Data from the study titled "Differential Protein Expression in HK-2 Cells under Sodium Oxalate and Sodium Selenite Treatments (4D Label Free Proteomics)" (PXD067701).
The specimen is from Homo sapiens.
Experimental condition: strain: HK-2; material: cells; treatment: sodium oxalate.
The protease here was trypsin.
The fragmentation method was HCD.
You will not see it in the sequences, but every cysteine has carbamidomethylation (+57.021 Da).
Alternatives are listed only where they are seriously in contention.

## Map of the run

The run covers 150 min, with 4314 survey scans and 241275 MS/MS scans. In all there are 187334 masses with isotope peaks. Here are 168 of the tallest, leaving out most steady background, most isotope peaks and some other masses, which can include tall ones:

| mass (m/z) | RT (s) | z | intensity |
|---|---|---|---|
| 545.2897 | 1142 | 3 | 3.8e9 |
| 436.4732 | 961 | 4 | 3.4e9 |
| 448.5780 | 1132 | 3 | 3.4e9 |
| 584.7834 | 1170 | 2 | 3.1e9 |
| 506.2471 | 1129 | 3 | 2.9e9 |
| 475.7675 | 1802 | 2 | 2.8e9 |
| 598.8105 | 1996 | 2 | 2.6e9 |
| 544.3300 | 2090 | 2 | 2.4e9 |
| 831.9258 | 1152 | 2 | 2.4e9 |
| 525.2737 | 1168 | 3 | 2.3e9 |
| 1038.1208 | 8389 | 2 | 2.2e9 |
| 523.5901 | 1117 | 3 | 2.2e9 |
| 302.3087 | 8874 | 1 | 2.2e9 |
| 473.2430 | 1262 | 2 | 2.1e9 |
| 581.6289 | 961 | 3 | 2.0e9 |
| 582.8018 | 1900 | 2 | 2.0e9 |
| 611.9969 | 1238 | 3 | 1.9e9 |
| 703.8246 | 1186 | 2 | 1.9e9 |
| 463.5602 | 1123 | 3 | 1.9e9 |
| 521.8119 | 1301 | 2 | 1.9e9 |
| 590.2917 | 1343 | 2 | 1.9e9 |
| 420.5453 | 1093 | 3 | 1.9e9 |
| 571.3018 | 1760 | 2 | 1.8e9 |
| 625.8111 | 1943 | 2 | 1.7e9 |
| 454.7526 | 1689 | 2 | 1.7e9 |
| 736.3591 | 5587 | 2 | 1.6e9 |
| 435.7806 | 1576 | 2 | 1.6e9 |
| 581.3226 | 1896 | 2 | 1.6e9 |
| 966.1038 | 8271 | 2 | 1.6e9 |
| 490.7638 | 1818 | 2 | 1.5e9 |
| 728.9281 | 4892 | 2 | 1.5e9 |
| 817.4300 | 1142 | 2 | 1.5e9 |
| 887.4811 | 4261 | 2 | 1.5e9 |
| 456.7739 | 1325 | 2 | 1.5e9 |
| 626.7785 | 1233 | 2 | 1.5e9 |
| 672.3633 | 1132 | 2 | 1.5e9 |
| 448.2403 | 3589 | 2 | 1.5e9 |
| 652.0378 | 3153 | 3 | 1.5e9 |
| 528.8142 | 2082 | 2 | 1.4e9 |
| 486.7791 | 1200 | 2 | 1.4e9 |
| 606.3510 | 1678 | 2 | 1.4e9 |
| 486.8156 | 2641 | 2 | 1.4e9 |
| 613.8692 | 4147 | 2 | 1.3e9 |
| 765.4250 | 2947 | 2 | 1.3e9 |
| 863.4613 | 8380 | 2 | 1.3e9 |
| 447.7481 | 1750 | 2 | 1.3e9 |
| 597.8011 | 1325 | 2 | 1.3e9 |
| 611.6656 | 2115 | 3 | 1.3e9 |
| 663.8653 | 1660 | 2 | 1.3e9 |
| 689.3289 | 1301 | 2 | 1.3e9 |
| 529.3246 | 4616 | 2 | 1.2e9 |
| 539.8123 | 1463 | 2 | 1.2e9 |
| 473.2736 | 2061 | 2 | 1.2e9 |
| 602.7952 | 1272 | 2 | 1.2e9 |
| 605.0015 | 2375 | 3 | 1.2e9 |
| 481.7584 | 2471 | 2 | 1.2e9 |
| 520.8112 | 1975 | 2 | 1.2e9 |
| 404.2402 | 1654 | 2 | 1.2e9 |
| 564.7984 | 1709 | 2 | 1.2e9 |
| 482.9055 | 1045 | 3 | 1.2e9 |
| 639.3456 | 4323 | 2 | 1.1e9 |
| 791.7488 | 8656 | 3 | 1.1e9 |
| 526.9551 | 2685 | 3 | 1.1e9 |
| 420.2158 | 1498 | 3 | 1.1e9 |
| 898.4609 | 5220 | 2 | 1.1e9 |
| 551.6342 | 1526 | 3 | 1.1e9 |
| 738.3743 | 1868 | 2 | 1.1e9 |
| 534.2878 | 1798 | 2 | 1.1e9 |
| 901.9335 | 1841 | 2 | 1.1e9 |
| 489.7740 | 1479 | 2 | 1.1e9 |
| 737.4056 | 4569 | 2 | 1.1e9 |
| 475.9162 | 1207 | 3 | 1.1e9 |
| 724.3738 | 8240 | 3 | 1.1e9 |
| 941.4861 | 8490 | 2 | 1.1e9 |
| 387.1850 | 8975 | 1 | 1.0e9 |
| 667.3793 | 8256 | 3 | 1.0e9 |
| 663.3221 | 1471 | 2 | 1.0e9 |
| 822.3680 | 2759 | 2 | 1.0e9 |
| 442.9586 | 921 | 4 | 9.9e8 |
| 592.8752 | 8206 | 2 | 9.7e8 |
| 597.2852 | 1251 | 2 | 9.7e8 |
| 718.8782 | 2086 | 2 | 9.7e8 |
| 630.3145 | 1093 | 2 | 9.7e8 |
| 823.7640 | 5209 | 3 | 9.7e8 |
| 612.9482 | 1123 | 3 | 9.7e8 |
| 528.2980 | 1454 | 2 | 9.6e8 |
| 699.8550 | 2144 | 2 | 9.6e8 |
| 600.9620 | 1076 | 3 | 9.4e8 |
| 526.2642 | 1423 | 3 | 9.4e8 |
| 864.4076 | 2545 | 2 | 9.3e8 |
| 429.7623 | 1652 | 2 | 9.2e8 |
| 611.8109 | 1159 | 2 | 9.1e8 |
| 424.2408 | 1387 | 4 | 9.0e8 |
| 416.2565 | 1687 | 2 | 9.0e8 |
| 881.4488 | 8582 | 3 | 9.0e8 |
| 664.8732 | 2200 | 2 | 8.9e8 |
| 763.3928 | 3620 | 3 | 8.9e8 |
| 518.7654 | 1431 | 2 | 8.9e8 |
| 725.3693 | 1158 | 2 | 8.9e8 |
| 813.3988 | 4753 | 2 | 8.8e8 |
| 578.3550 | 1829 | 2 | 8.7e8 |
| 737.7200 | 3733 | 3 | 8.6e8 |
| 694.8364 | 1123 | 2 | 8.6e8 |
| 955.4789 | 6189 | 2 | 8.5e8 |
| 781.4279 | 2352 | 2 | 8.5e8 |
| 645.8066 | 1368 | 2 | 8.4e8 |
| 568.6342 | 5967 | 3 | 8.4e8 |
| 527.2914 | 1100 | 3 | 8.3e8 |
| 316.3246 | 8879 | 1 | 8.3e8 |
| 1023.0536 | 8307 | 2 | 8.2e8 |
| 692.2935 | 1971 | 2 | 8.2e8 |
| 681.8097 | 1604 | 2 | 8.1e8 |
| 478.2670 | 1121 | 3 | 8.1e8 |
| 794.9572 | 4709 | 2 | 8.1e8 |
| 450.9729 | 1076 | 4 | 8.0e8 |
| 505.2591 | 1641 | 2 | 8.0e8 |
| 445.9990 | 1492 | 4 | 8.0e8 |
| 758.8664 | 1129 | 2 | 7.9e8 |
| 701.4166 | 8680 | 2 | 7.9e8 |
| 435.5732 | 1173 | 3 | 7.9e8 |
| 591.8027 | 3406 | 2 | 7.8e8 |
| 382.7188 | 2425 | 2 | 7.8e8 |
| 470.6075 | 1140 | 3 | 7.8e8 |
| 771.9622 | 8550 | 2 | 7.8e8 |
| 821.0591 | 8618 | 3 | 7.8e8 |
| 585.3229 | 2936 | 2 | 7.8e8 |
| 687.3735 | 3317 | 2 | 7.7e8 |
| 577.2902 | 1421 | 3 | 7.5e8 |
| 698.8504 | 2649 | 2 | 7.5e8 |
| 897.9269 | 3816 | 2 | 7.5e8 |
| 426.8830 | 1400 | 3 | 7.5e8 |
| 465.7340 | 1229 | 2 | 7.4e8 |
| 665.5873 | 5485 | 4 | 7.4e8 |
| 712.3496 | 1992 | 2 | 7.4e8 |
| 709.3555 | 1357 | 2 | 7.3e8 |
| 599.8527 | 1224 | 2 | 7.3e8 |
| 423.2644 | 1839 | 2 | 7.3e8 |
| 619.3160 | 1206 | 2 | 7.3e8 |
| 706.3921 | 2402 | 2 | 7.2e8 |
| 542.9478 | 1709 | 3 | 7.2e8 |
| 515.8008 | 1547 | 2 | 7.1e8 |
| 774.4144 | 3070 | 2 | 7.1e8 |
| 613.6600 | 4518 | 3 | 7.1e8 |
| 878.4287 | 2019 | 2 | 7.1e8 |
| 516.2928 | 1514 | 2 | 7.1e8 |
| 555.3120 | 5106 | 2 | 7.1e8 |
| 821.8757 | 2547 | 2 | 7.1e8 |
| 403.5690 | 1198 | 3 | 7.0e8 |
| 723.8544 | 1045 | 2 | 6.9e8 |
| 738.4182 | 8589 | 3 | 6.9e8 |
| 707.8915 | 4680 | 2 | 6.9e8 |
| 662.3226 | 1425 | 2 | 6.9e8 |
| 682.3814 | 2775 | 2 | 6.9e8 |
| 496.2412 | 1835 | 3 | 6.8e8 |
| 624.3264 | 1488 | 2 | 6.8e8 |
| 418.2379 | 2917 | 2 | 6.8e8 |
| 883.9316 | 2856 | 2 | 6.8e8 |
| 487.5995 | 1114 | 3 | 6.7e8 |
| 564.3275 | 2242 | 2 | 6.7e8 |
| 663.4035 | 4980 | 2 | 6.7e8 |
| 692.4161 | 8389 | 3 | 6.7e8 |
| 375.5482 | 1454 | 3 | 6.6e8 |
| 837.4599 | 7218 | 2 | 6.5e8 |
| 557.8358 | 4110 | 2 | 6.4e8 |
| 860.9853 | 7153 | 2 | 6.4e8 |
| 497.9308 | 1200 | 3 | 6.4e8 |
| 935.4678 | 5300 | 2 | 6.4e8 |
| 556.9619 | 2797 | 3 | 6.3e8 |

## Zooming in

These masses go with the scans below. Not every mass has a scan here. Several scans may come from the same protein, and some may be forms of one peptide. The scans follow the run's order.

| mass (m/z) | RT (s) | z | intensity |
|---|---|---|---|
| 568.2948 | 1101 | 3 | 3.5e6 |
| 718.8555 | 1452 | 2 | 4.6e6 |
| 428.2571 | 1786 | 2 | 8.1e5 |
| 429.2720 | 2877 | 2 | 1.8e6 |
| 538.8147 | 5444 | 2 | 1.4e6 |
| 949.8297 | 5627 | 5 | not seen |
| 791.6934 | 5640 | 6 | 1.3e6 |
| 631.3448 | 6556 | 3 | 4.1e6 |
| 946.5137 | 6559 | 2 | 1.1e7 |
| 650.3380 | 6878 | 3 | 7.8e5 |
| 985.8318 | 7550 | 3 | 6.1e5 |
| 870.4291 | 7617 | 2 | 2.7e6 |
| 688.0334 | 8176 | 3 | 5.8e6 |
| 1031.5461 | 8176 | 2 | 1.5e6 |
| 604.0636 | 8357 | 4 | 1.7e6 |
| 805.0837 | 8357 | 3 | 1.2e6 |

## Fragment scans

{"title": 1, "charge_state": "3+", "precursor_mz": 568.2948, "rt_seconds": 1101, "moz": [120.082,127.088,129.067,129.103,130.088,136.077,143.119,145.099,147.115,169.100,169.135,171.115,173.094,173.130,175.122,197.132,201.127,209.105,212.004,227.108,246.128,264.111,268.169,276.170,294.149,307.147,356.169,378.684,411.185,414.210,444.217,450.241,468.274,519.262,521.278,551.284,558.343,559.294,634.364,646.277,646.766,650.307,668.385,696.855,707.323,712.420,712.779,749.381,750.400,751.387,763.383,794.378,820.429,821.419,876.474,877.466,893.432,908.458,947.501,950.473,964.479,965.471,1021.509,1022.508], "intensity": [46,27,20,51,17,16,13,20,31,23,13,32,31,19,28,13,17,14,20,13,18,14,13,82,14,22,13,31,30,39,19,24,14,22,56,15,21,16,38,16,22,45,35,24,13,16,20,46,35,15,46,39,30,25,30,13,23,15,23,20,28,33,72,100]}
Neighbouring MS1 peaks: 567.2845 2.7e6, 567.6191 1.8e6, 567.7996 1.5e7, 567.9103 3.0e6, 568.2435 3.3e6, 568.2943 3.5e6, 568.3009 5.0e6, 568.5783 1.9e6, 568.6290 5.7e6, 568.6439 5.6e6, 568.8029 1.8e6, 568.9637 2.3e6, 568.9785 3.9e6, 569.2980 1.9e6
Proposed peptide: NPVHNGHALLMQDTR
P(correct): 99%
Fragment annotation: 175.122 -> y1; 276.170 -> y2; 519.262 -> y4; 650.307 -> y5; 763.383 -> y6; 876.474 -> y7; 947.501 -> y8; 696.855 -> y12++; 378.684 -> b7++; 414.210 -> b8++; 294.149 -> b3-NH3

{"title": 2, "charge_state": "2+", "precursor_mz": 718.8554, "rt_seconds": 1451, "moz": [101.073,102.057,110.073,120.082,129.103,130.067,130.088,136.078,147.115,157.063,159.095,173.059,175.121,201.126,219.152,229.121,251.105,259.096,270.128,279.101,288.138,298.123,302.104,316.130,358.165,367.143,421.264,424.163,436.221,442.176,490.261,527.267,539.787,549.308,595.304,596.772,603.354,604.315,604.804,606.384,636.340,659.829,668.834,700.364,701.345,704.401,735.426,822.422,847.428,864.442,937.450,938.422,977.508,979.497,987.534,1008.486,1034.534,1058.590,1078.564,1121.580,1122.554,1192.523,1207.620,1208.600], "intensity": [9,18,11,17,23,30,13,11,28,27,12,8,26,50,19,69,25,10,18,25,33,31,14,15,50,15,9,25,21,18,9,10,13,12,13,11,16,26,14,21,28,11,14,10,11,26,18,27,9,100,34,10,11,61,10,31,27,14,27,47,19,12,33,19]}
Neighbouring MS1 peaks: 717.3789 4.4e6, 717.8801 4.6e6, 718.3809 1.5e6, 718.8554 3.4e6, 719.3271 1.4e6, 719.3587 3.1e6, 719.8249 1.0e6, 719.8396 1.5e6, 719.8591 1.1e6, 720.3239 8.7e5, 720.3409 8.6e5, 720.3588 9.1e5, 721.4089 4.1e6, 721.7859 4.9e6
Proposed peptide: EWSGICTTQQVK
P(correct): 99%
Fragment annotation: 147.115 -> y1; 603.354 -> y5; 704.401 -> y6; 864.442 -> y7; 977.508 -> y8; 1034.534 -> y9; 1121.580 -> y10; 316.130 -> b2; 129.103 -> y1-H2O; 130.088 -> y1-NH3; 298.123 -> b2-H2O; 442.176 -> b4-H2O; 102.057 -> a1; 288.138 -> a2; 101.073 -> Imm-Q; 159.095 -> Imm-W

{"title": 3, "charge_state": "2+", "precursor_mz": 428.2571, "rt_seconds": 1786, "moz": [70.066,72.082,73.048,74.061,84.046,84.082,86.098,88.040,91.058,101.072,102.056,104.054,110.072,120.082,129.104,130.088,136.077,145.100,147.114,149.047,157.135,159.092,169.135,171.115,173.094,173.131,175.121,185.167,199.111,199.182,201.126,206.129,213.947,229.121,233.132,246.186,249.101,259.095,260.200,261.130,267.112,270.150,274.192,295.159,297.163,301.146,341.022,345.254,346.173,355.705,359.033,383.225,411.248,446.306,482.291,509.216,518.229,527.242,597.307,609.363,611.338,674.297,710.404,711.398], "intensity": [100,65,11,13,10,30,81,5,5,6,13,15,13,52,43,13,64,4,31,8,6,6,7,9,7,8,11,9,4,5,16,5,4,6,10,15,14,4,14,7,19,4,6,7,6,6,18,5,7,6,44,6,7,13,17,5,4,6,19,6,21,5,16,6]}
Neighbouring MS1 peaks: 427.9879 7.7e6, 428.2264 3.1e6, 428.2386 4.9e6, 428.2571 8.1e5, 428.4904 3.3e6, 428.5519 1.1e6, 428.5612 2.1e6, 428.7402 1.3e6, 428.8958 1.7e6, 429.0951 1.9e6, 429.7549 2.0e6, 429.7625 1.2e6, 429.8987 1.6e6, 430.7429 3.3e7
Proposed peptide: none found

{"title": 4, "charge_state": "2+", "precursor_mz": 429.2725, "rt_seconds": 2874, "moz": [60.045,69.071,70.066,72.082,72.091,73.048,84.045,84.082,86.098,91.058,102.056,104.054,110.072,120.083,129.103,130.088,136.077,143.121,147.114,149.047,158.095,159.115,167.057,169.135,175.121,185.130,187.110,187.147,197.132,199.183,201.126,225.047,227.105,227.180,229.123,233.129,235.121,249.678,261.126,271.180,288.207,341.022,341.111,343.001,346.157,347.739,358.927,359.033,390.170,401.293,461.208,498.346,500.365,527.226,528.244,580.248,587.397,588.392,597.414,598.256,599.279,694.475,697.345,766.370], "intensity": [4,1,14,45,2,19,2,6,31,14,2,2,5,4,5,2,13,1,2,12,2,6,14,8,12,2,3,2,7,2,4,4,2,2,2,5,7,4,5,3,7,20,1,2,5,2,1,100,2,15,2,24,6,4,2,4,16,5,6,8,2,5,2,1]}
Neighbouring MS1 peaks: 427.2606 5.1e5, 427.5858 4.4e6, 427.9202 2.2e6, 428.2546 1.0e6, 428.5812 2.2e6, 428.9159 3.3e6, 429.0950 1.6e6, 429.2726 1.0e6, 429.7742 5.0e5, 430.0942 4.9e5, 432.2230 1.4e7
Proposed peptide: YPVPLIR
P(correct): 99%
Fragment annotation: 175.121 -> y1; 288.207 -> y2; 401.293 -> y3; 498.346 -> y4; 249.678 -> y4++; 597.414 -> y5; 694.475 -> y6; 347.739 -> y6++; 261.126 -> b2; 158.095 -> y1-NH3; 271.180 -> y2-NH3; 233.129 -> a2; 70.066 -> Imm-P; 72.082 -> Imm-V; 86.098 -> Imm-L/I; 136.077 -> Imm-Y

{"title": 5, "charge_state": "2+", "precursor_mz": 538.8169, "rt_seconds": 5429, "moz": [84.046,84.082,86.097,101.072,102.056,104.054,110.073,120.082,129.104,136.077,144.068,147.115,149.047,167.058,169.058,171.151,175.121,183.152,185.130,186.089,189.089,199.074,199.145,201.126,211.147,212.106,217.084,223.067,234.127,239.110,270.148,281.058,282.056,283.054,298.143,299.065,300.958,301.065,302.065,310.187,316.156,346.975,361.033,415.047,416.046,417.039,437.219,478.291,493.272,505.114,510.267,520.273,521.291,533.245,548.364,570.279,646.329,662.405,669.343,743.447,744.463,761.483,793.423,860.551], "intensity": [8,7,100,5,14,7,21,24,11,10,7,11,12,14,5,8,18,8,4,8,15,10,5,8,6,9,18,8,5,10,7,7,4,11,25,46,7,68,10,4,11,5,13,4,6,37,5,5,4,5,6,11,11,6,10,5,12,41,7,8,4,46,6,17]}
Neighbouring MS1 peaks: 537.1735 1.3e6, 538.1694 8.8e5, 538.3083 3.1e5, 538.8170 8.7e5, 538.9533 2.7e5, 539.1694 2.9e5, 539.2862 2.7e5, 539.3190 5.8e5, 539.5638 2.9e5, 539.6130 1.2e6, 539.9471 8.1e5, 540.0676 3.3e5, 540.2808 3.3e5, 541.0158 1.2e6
Proposed peptide: DTVVNFLIR
P(correct): 99%
Fragment annotation: 175.121 -> y1; 548.364 -> y4; 662.405 -> y5; 761.483 -> y6; 860.551 -> y7; 217.084 -> b2; 316.156 -> b3; 744.463 -> y6-NH3; 199.074 -> b2-H2O; 298.143 -> b3-H2O; 189.089 -> a2; 86.097 -> Imm-L/I; 120.082 -> Imm-F

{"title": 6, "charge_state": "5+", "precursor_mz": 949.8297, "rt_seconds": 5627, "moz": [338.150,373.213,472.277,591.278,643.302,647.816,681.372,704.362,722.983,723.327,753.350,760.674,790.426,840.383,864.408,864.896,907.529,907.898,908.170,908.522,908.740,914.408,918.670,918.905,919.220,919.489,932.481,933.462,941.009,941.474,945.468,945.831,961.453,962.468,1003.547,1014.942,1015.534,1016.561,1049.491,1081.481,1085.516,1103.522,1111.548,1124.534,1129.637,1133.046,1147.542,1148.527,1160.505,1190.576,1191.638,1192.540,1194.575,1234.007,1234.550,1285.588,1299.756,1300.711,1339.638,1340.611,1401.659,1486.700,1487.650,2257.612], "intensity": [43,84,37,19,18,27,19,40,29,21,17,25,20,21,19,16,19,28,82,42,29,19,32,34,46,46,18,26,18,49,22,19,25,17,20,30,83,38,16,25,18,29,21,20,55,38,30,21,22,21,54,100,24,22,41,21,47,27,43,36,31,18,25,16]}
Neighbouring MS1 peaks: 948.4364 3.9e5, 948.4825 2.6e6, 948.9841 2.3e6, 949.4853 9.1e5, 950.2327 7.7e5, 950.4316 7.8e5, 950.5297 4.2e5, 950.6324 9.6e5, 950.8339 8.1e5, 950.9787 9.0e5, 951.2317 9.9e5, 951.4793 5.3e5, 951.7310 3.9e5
Proposed peptide: AHEAEMWEVHFHPSNPEHLFTCSEDGSLWHWDASTDVPEK
P(correct): 60%
Fragment annotation: 373.213 -> y3; 472.277 -> y4; 961.453 -> y9; 1147.542 -> y10; 864.408 -> y15++; 1160.505 -> y20++; 1234.007 -> y21++; 338.150 -> b3; 1014.942 -> b17++

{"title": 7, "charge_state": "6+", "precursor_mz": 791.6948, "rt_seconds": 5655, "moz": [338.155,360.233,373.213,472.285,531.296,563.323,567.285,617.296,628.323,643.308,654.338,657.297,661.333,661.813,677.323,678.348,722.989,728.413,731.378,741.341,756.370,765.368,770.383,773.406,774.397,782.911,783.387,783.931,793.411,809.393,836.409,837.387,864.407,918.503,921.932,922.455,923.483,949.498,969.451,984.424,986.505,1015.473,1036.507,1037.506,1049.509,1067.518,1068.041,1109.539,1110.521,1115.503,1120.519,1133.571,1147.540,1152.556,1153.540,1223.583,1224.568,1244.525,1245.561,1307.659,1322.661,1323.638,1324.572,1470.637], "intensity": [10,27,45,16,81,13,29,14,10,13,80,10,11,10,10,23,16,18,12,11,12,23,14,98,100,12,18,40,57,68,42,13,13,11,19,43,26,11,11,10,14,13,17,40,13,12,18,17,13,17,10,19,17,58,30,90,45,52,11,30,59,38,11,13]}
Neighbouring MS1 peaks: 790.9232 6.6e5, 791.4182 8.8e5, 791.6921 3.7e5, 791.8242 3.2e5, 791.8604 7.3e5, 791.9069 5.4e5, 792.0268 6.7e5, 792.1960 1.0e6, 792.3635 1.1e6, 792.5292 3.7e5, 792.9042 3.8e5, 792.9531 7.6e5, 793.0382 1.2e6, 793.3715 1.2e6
Proposed peptide: AHEAEMWEVHFHPSNPEHLFTCSEDGSLWHWDASTDVPEK
P(correct): 60%
Fragment annotation: 373.213 -> y3; 472.285 -> y4; 1147.540 -> y10; 864.407 -> y15++; 921.932 -> y16++; 338.155 -> b3; 783.387 -> y13-H2O++

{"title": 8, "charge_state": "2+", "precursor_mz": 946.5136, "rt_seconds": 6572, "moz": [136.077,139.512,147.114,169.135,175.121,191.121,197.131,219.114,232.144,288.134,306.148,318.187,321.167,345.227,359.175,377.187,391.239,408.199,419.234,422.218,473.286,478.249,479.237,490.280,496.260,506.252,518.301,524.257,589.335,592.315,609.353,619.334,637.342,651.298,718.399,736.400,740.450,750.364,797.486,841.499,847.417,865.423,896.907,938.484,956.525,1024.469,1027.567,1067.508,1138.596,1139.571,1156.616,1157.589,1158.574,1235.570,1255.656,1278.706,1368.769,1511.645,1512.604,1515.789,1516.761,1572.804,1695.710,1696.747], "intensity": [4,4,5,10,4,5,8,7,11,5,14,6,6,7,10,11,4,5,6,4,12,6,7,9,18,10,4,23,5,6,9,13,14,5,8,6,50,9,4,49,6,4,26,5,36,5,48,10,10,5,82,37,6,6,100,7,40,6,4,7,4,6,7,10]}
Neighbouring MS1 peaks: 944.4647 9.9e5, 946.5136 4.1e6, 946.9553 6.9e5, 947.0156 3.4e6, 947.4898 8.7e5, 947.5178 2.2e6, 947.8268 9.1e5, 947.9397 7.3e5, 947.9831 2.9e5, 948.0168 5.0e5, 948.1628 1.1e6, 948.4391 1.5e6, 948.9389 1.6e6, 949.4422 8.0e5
Proposed peptide: AFTGFIVEADTPGIQIGR
P(correct): 99%
Fragment annotation: 175.121 -> y1; 232.144 -> y2; 345.227 -> y3; 473.286 -> y4; 740.450 -> y7; 841.499 -> y8; 956.525 -> y9; 1027.567 -> y10; 1156.616 -> y11; 1255.656 -> y12; 1368.769 -> y13; 219.114 -> b2; 377.187 -> b4; 524.257 -> b5; 637.342 -> b6; 736.400 -> b7; 1138.596 -> y11-H2O; 1139.571 -> y11-NH3; 359.175 -> b4-H2O; 506.252 -> b5-H2O; 619.334 -> b6-H2O; 718.399 -> b7-H2O; 191.121 -> a2; 496.260 -> a5; 306.148 -> internal-FTG; 318.187 -> internal-GFI; 419.234 -> internal-TGFI

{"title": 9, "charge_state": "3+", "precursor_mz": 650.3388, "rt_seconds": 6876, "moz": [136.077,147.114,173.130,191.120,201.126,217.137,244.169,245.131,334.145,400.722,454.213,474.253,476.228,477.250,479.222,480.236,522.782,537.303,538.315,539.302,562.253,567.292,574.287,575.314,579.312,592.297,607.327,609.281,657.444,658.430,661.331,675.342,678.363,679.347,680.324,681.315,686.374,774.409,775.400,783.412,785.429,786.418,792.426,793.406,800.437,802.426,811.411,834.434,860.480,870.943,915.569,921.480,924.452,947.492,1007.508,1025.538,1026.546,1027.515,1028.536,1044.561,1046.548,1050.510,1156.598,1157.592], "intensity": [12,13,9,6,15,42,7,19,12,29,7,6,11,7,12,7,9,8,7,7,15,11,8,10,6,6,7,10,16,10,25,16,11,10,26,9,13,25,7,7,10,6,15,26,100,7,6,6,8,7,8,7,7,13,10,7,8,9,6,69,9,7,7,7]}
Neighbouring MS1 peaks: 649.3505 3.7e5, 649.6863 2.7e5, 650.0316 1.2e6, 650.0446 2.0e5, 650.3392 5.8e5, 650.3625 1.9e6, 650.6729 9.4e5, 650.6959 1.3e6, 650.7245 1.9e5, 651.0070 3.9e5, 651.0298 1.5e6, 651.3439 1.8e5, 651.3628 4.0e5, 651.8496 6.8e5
Proposed peptide: LVEHQAISFMLAEMAMK
P(correct): 99%
Fragment annotation: 147.114 -> y1; 480.236 -> y4; 609.281 -> y5; 680.324 -> y6; 793.406 -> y7; 924.452 -> y8; 607.327 -> b5; 678.363 -> b6; 1025.538 -> b9; 1156.598 -> b10; 775.400 -> y7-H2O; 454.213 -> y8-NH3++; 661.331 -> b6-NH3; 774.409 -> b7-NH3; 860.480 -> b8-H2O; 1026.546 -> b9 iso1; 1157.592 -> b10 iso1

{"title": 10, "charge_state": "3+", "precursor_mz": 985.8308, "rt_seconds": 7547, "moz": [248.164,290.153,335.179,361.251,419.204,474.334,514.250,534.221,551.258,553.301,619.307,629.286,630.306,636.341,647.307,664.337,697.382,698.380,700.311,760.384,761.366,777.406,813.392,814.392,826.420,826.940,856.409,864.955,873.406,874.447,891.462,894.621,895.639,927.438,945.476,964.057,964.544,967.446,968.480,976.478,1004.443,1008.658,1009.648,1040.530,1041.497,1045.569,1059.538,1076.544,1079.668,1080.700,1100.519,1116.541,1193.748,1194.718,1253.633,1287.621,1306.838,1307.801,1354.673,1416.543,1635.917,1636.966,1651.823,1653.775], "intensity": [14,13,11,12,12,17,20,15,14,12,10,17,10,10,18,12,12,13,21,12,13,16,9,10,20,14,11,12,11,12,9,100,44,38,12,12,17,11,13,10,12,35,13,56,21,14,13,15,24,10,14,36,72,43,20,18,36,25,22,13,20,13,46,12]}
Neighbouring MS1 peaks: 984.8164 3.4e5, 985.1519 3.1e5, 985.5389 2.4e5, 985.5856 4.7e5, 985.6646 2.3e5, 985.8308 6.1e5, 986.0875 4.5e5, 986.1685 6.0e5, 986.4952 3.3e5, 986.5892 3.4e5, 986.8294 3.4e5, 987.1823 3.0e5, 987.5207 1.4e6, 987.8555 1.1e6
Proposed peptide: STPIGTSCQGAMLPSITNVINLADSHDR
P(correct): 90%
Fragment annotation: 290.153 -> y2; 514.250 -> y4; 700.311 -> y6; 813.392 -> y7; 927.438 -> y8; 1040.530 -> y9; 1253.633 -> y11; 1354.673 -> y12; 1651.823 -> y15; 826.420 -> y15++; 1076.544 -> y20++; 874.447 -> y16-NH3++

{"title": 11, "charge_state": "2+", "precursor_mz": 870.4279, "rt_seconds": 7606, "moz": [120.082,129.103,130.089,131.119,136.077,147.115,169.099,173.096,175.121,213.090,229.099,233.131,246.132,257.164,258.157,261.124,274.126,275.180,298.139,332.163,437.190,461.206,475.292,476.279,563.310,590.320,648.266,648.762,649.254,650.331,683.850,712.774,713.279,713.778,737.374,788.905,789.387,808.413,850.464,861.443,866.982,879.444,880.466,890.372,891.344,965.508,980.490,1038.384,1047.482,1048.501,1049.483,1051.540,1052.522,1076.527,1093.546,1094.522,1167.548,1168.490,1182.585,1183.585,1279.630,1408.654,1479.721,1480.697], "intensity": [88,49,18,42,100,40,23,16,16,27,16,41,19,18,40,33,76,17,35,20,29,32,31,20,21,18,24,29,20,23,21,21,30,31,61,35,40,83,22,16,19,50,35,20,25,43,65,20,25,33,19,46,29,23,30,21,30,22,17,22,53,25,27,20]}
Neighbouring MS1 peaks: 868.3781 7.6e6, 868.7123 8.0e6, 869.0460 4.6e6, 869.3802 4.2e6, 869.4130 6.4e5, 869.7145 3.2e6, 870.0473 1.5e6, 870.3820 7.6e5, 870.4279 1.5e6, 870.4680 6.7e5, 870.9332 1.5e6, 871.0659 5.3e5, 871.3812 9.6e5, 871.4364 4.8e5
Proposed peptide: YPAEWQDFLDSLQK
P(correct): 99%
Fragment annotation: 147.115 -> y1; 475.292 -> y4; 590.320 -> y5; 850.464 -> y7; 965.508 -> y8; 1093.546 -> y9; 1279.630 -> y10; 1408.654 -> y11; 1479.721 -> y12; 788.905 -> y13++; 261.124 -> b2; 332.163 -> b3; 461.206 -> b4; 890.372 -> b7; 129.103 -> y1-H2O; 130.089 -> y1-NH3; 257.164 -> y2-H2O; 1076.527 -> y9-NH3; 233.131 -> a2; 298.139 -> internal-PAE; 120.082 -> Imm-F; 136.077 -> Imm-Y

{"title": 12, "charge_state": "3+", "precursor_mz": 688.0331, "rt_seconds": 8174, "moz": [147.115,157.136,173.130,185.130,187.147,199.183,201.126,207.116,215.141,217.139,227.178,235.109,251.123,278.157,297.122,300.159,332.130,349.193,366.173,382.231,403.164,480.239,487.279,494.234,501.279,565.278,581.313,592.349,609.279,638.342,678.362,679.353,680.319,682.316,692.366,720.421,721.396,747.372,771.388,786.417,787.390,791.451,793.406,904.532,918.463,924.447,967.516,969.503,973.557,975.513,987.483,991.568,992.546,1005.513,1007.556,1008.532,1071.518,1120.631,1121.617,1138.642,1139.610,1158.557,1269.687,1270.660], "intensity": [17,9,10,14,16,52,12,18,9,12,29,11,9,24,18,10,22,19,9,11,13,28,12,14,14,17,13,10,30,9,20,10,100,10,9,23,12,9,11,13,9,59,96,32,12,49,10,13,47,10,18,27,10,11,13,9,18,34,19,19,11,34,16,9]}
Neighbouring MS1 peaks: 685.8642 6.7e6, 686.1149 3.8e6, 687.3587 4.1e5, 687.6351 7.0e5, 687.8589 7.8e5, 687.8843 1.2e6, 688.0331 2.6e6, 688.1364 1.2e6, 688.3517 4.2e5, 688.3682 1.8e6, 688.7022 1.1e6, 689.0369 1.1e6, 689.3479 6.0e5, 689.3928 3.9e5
Relative to scan 9, the neutral mass is about 113.08 Da heavier. Recurring here: that scan's y1, y4, y5, y6, y7 and y8. Shifted by that mass: scan 9's b5 to 720.421 (b6 here), b6 to 791.451 (b7 here), b9 to 1138.642 (b10 here), b10 to 1269.687 (b11 here).
Proposed peptide: LLVEHQAISFMLAEMAMK
P(correct): 99%
Fragment annotation: 147.115 -> y1; 278.157 -> y2; 349.193 -> y3; 480.239 -> y4; 609.279 -> y5; 680.319 -> y6; 793.406 -> y7; 924.447 -> y8; 1071.518 -> y9; 1158.557 -> y10; 918.463 -> y16++; 227.178 -> b2; 592.349 -> b5; 720.421 -> b6; 791.451 -> b7; 904.532 -> b8; 991.568 -> b9; 1138.642 -> b10; 1269.687 -> b11; 973.557 -> b9-H2O; 487.279 -> b9-H2O++; 1120.631 -> b10-H2O; 1121.617 -> b10-NH3; 199.183 -> a2; 157.136 -> internal-AI-CO; 173.130 -> internal-IS-CO; 185.130 -> internal-AI; 201.126 -> internal-IS; 207.116 -> internal-SF-CO; 235.109 -> internal-SF; 332.130 -> internal-AEM

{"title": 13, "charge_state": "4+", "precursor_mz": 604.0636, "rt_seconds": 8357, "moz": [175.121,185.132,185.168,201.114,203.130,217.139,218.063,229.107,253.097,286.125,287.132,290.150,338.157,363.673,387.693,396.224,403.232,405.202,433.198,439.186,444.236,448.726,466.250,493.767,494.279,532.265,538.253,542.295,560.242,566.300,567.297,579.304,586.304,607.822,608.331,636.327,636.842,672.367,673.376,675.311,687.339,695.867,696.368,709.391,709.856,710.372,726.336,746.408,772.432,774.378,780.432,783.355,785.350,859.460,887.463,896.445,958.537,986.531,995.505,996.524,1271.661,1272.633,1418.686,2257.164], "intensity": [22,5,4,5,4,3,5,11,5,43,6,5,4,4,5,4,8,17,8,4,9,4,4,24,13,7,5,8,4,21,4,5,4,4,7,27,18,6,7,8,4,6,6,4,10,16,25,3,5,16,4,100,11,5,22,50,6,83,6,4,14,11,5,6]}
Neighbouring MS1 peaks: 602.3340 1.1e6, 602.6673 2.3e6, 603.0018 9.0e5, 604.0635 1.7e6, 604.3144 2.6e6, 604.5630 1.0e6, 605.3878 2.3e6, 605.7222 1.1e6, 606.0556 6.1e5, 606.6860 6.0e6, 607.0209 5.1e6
Proposed peptide: DHWVHVLVPMGFVIGCYLDR
P(correct): 99%
Fragment annotation: 175.121 -> y1; 290.150 -> y2; 403.232 -> y3; 566.300 -> y4; 726.336 -> y5; 363.673 -> y5++; 783.355 -> y6; 896.445 -> y7; 448.726 -> y7++; 995.505 -> y8; 253.097 -> b2; 439.186 -> b3; 538.253 -> b4; 675.311 -> b5; 338.157 -> b5++; 774.378 -> b6; 387.693 -> b6++; 887.463 -> b7; 444.236 -> b7++; 986.531 -> b8; 493.767 -> b8++; 542.295 -> b9++; 607.822 -> b10++; 1271.661 -> b11; 636.327 -> b11++; 1418.686 -> b12; 709.856 -> b12++; 958.537 -> a8; 218.063 -> internal-GC; 286.125 -> internal-PMG; 433.198 -> internal-PMGF; 532.265 -> internal-PMGFV

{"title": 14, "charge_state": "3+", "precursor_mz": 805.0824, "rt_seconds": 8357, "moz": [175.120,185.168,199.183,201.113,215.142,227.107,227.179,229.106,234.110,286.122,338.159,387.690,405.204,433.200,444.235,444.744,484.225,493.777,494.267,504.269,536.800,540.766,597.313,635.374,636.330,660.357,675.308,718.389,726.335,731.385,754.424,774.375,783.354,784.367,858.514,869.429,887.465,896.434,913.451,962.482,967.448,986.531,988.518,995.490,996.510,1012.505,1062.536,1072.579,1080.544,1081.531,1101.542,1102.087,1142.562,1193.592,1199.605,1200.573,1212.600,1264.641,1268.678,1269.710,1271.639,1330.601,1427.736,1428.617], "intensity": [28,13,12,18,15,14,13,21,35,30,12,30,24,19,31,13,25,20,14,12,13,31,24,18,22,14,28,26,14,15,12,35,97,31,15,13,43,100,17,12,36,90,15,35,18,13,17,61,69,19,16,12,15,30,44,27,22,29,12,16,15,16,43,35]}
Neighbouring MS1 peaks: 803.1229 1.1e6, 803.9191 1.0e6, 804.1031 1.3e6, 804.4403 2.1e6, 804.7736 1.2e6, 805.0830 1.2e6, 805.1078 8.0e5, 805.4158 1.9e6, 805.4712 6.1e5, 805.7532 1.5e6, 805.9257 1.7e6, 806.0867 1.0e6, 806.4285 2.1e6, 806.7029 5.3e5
The same neutral mass as scan 13, in a different charge state and at about the same time. The peaks in common include scan 13's b8++, b11, b11++, y1, y5, y6, y7 and y8.
Proposed peptide: DHWVHVLVPMGFVIGCYLDR
P(correct): 99%
Fragment annotation: 175.120 -> y1; 726.335 -> y5; 783.354 -> y6; 896.434 -> y7; 995.490 -> y8; 1142.562 -> y9; 1199.605 -> y10; 675.308 -> b5; 338.159 -> b5++; 774.375 -> b6; 387.690 -> b6++; 887.465 -> b7; 444.235 -> b7++; 986.531 -> b8; 493.777 -> b8++; 1271.639 -> b11; 636.330 -> b11++; 1062.536 -> b18++; 869.429 -> b7-H2O

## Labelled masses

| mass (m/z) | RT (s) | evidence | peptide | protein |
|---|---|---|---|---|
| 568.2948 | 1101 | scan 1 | NPVHNGHALLMQDTR | PAPSS2 |
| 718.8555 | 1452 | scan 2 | EWSGICTTQQVK | GTF3C4 |
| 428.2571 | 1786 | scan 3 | no label | - |
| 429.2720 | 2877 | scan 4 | YPVPLIR | ACADM |
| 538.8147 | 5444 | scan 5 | DTVVNFLIR | TRRAP |
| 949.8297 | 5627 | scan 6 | AHEAEMWEVHFHPSNPEHLFTCSEDGSLWHWDASTDVPEK (uncertain) | NUP43, if the peptide is right |
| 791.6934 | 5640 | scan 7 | AHEAEMWEVHFHPSNPEHLFTCSEDGSLWHWDASTDVPEK (uncertain) | NUP43, if the peptide is right |
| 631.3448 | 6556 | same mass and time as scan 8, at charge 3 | AFTGFIVEADTPGIQIGR | ACADM |
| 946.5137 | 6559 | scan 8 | AFTGFIVEADTPGIQIGR | ACADM |
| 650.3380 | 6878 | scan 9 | LVEHQAISFMLAEMAMK | ACADM |
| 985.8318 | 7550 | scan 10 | STPIGTSCQGAMLPSITNVINLADSHDR | TRRAP |
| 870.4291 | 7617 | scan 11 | YPAEWQDFLDSLQK | NOP16 |
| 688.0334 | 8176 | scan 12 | LLVEHQAISFMLAEMAMK | ACADM |
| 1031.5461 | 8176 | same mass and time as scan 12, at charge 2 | LLVEHQAISFMLAEMAMK | ACADM |
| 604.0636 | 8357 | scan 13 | DHWVHVLVPMGFVIGCYLDR | NDUFB1 |
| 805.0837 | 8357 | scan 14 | DHWVHVLVPMGFVIGCYLDR | NDUFB1 |

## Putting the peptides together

- Scans 4, 8, 9 and 12: 4 peptides of Medium-chain specific acyl-CoA dehydrogenase, mitochondrial (ACADM, P11310). These scans cover residues 73-79, 218-235 and 312-329 of its 421 residues.
- Scans 5 and 10: 2 peptides of Transformation/transcription domain-associated protein (TRRAP, Q9Y4A5). These scans cover residues 2095-2103 and 2506-2533 of its 3859 residues.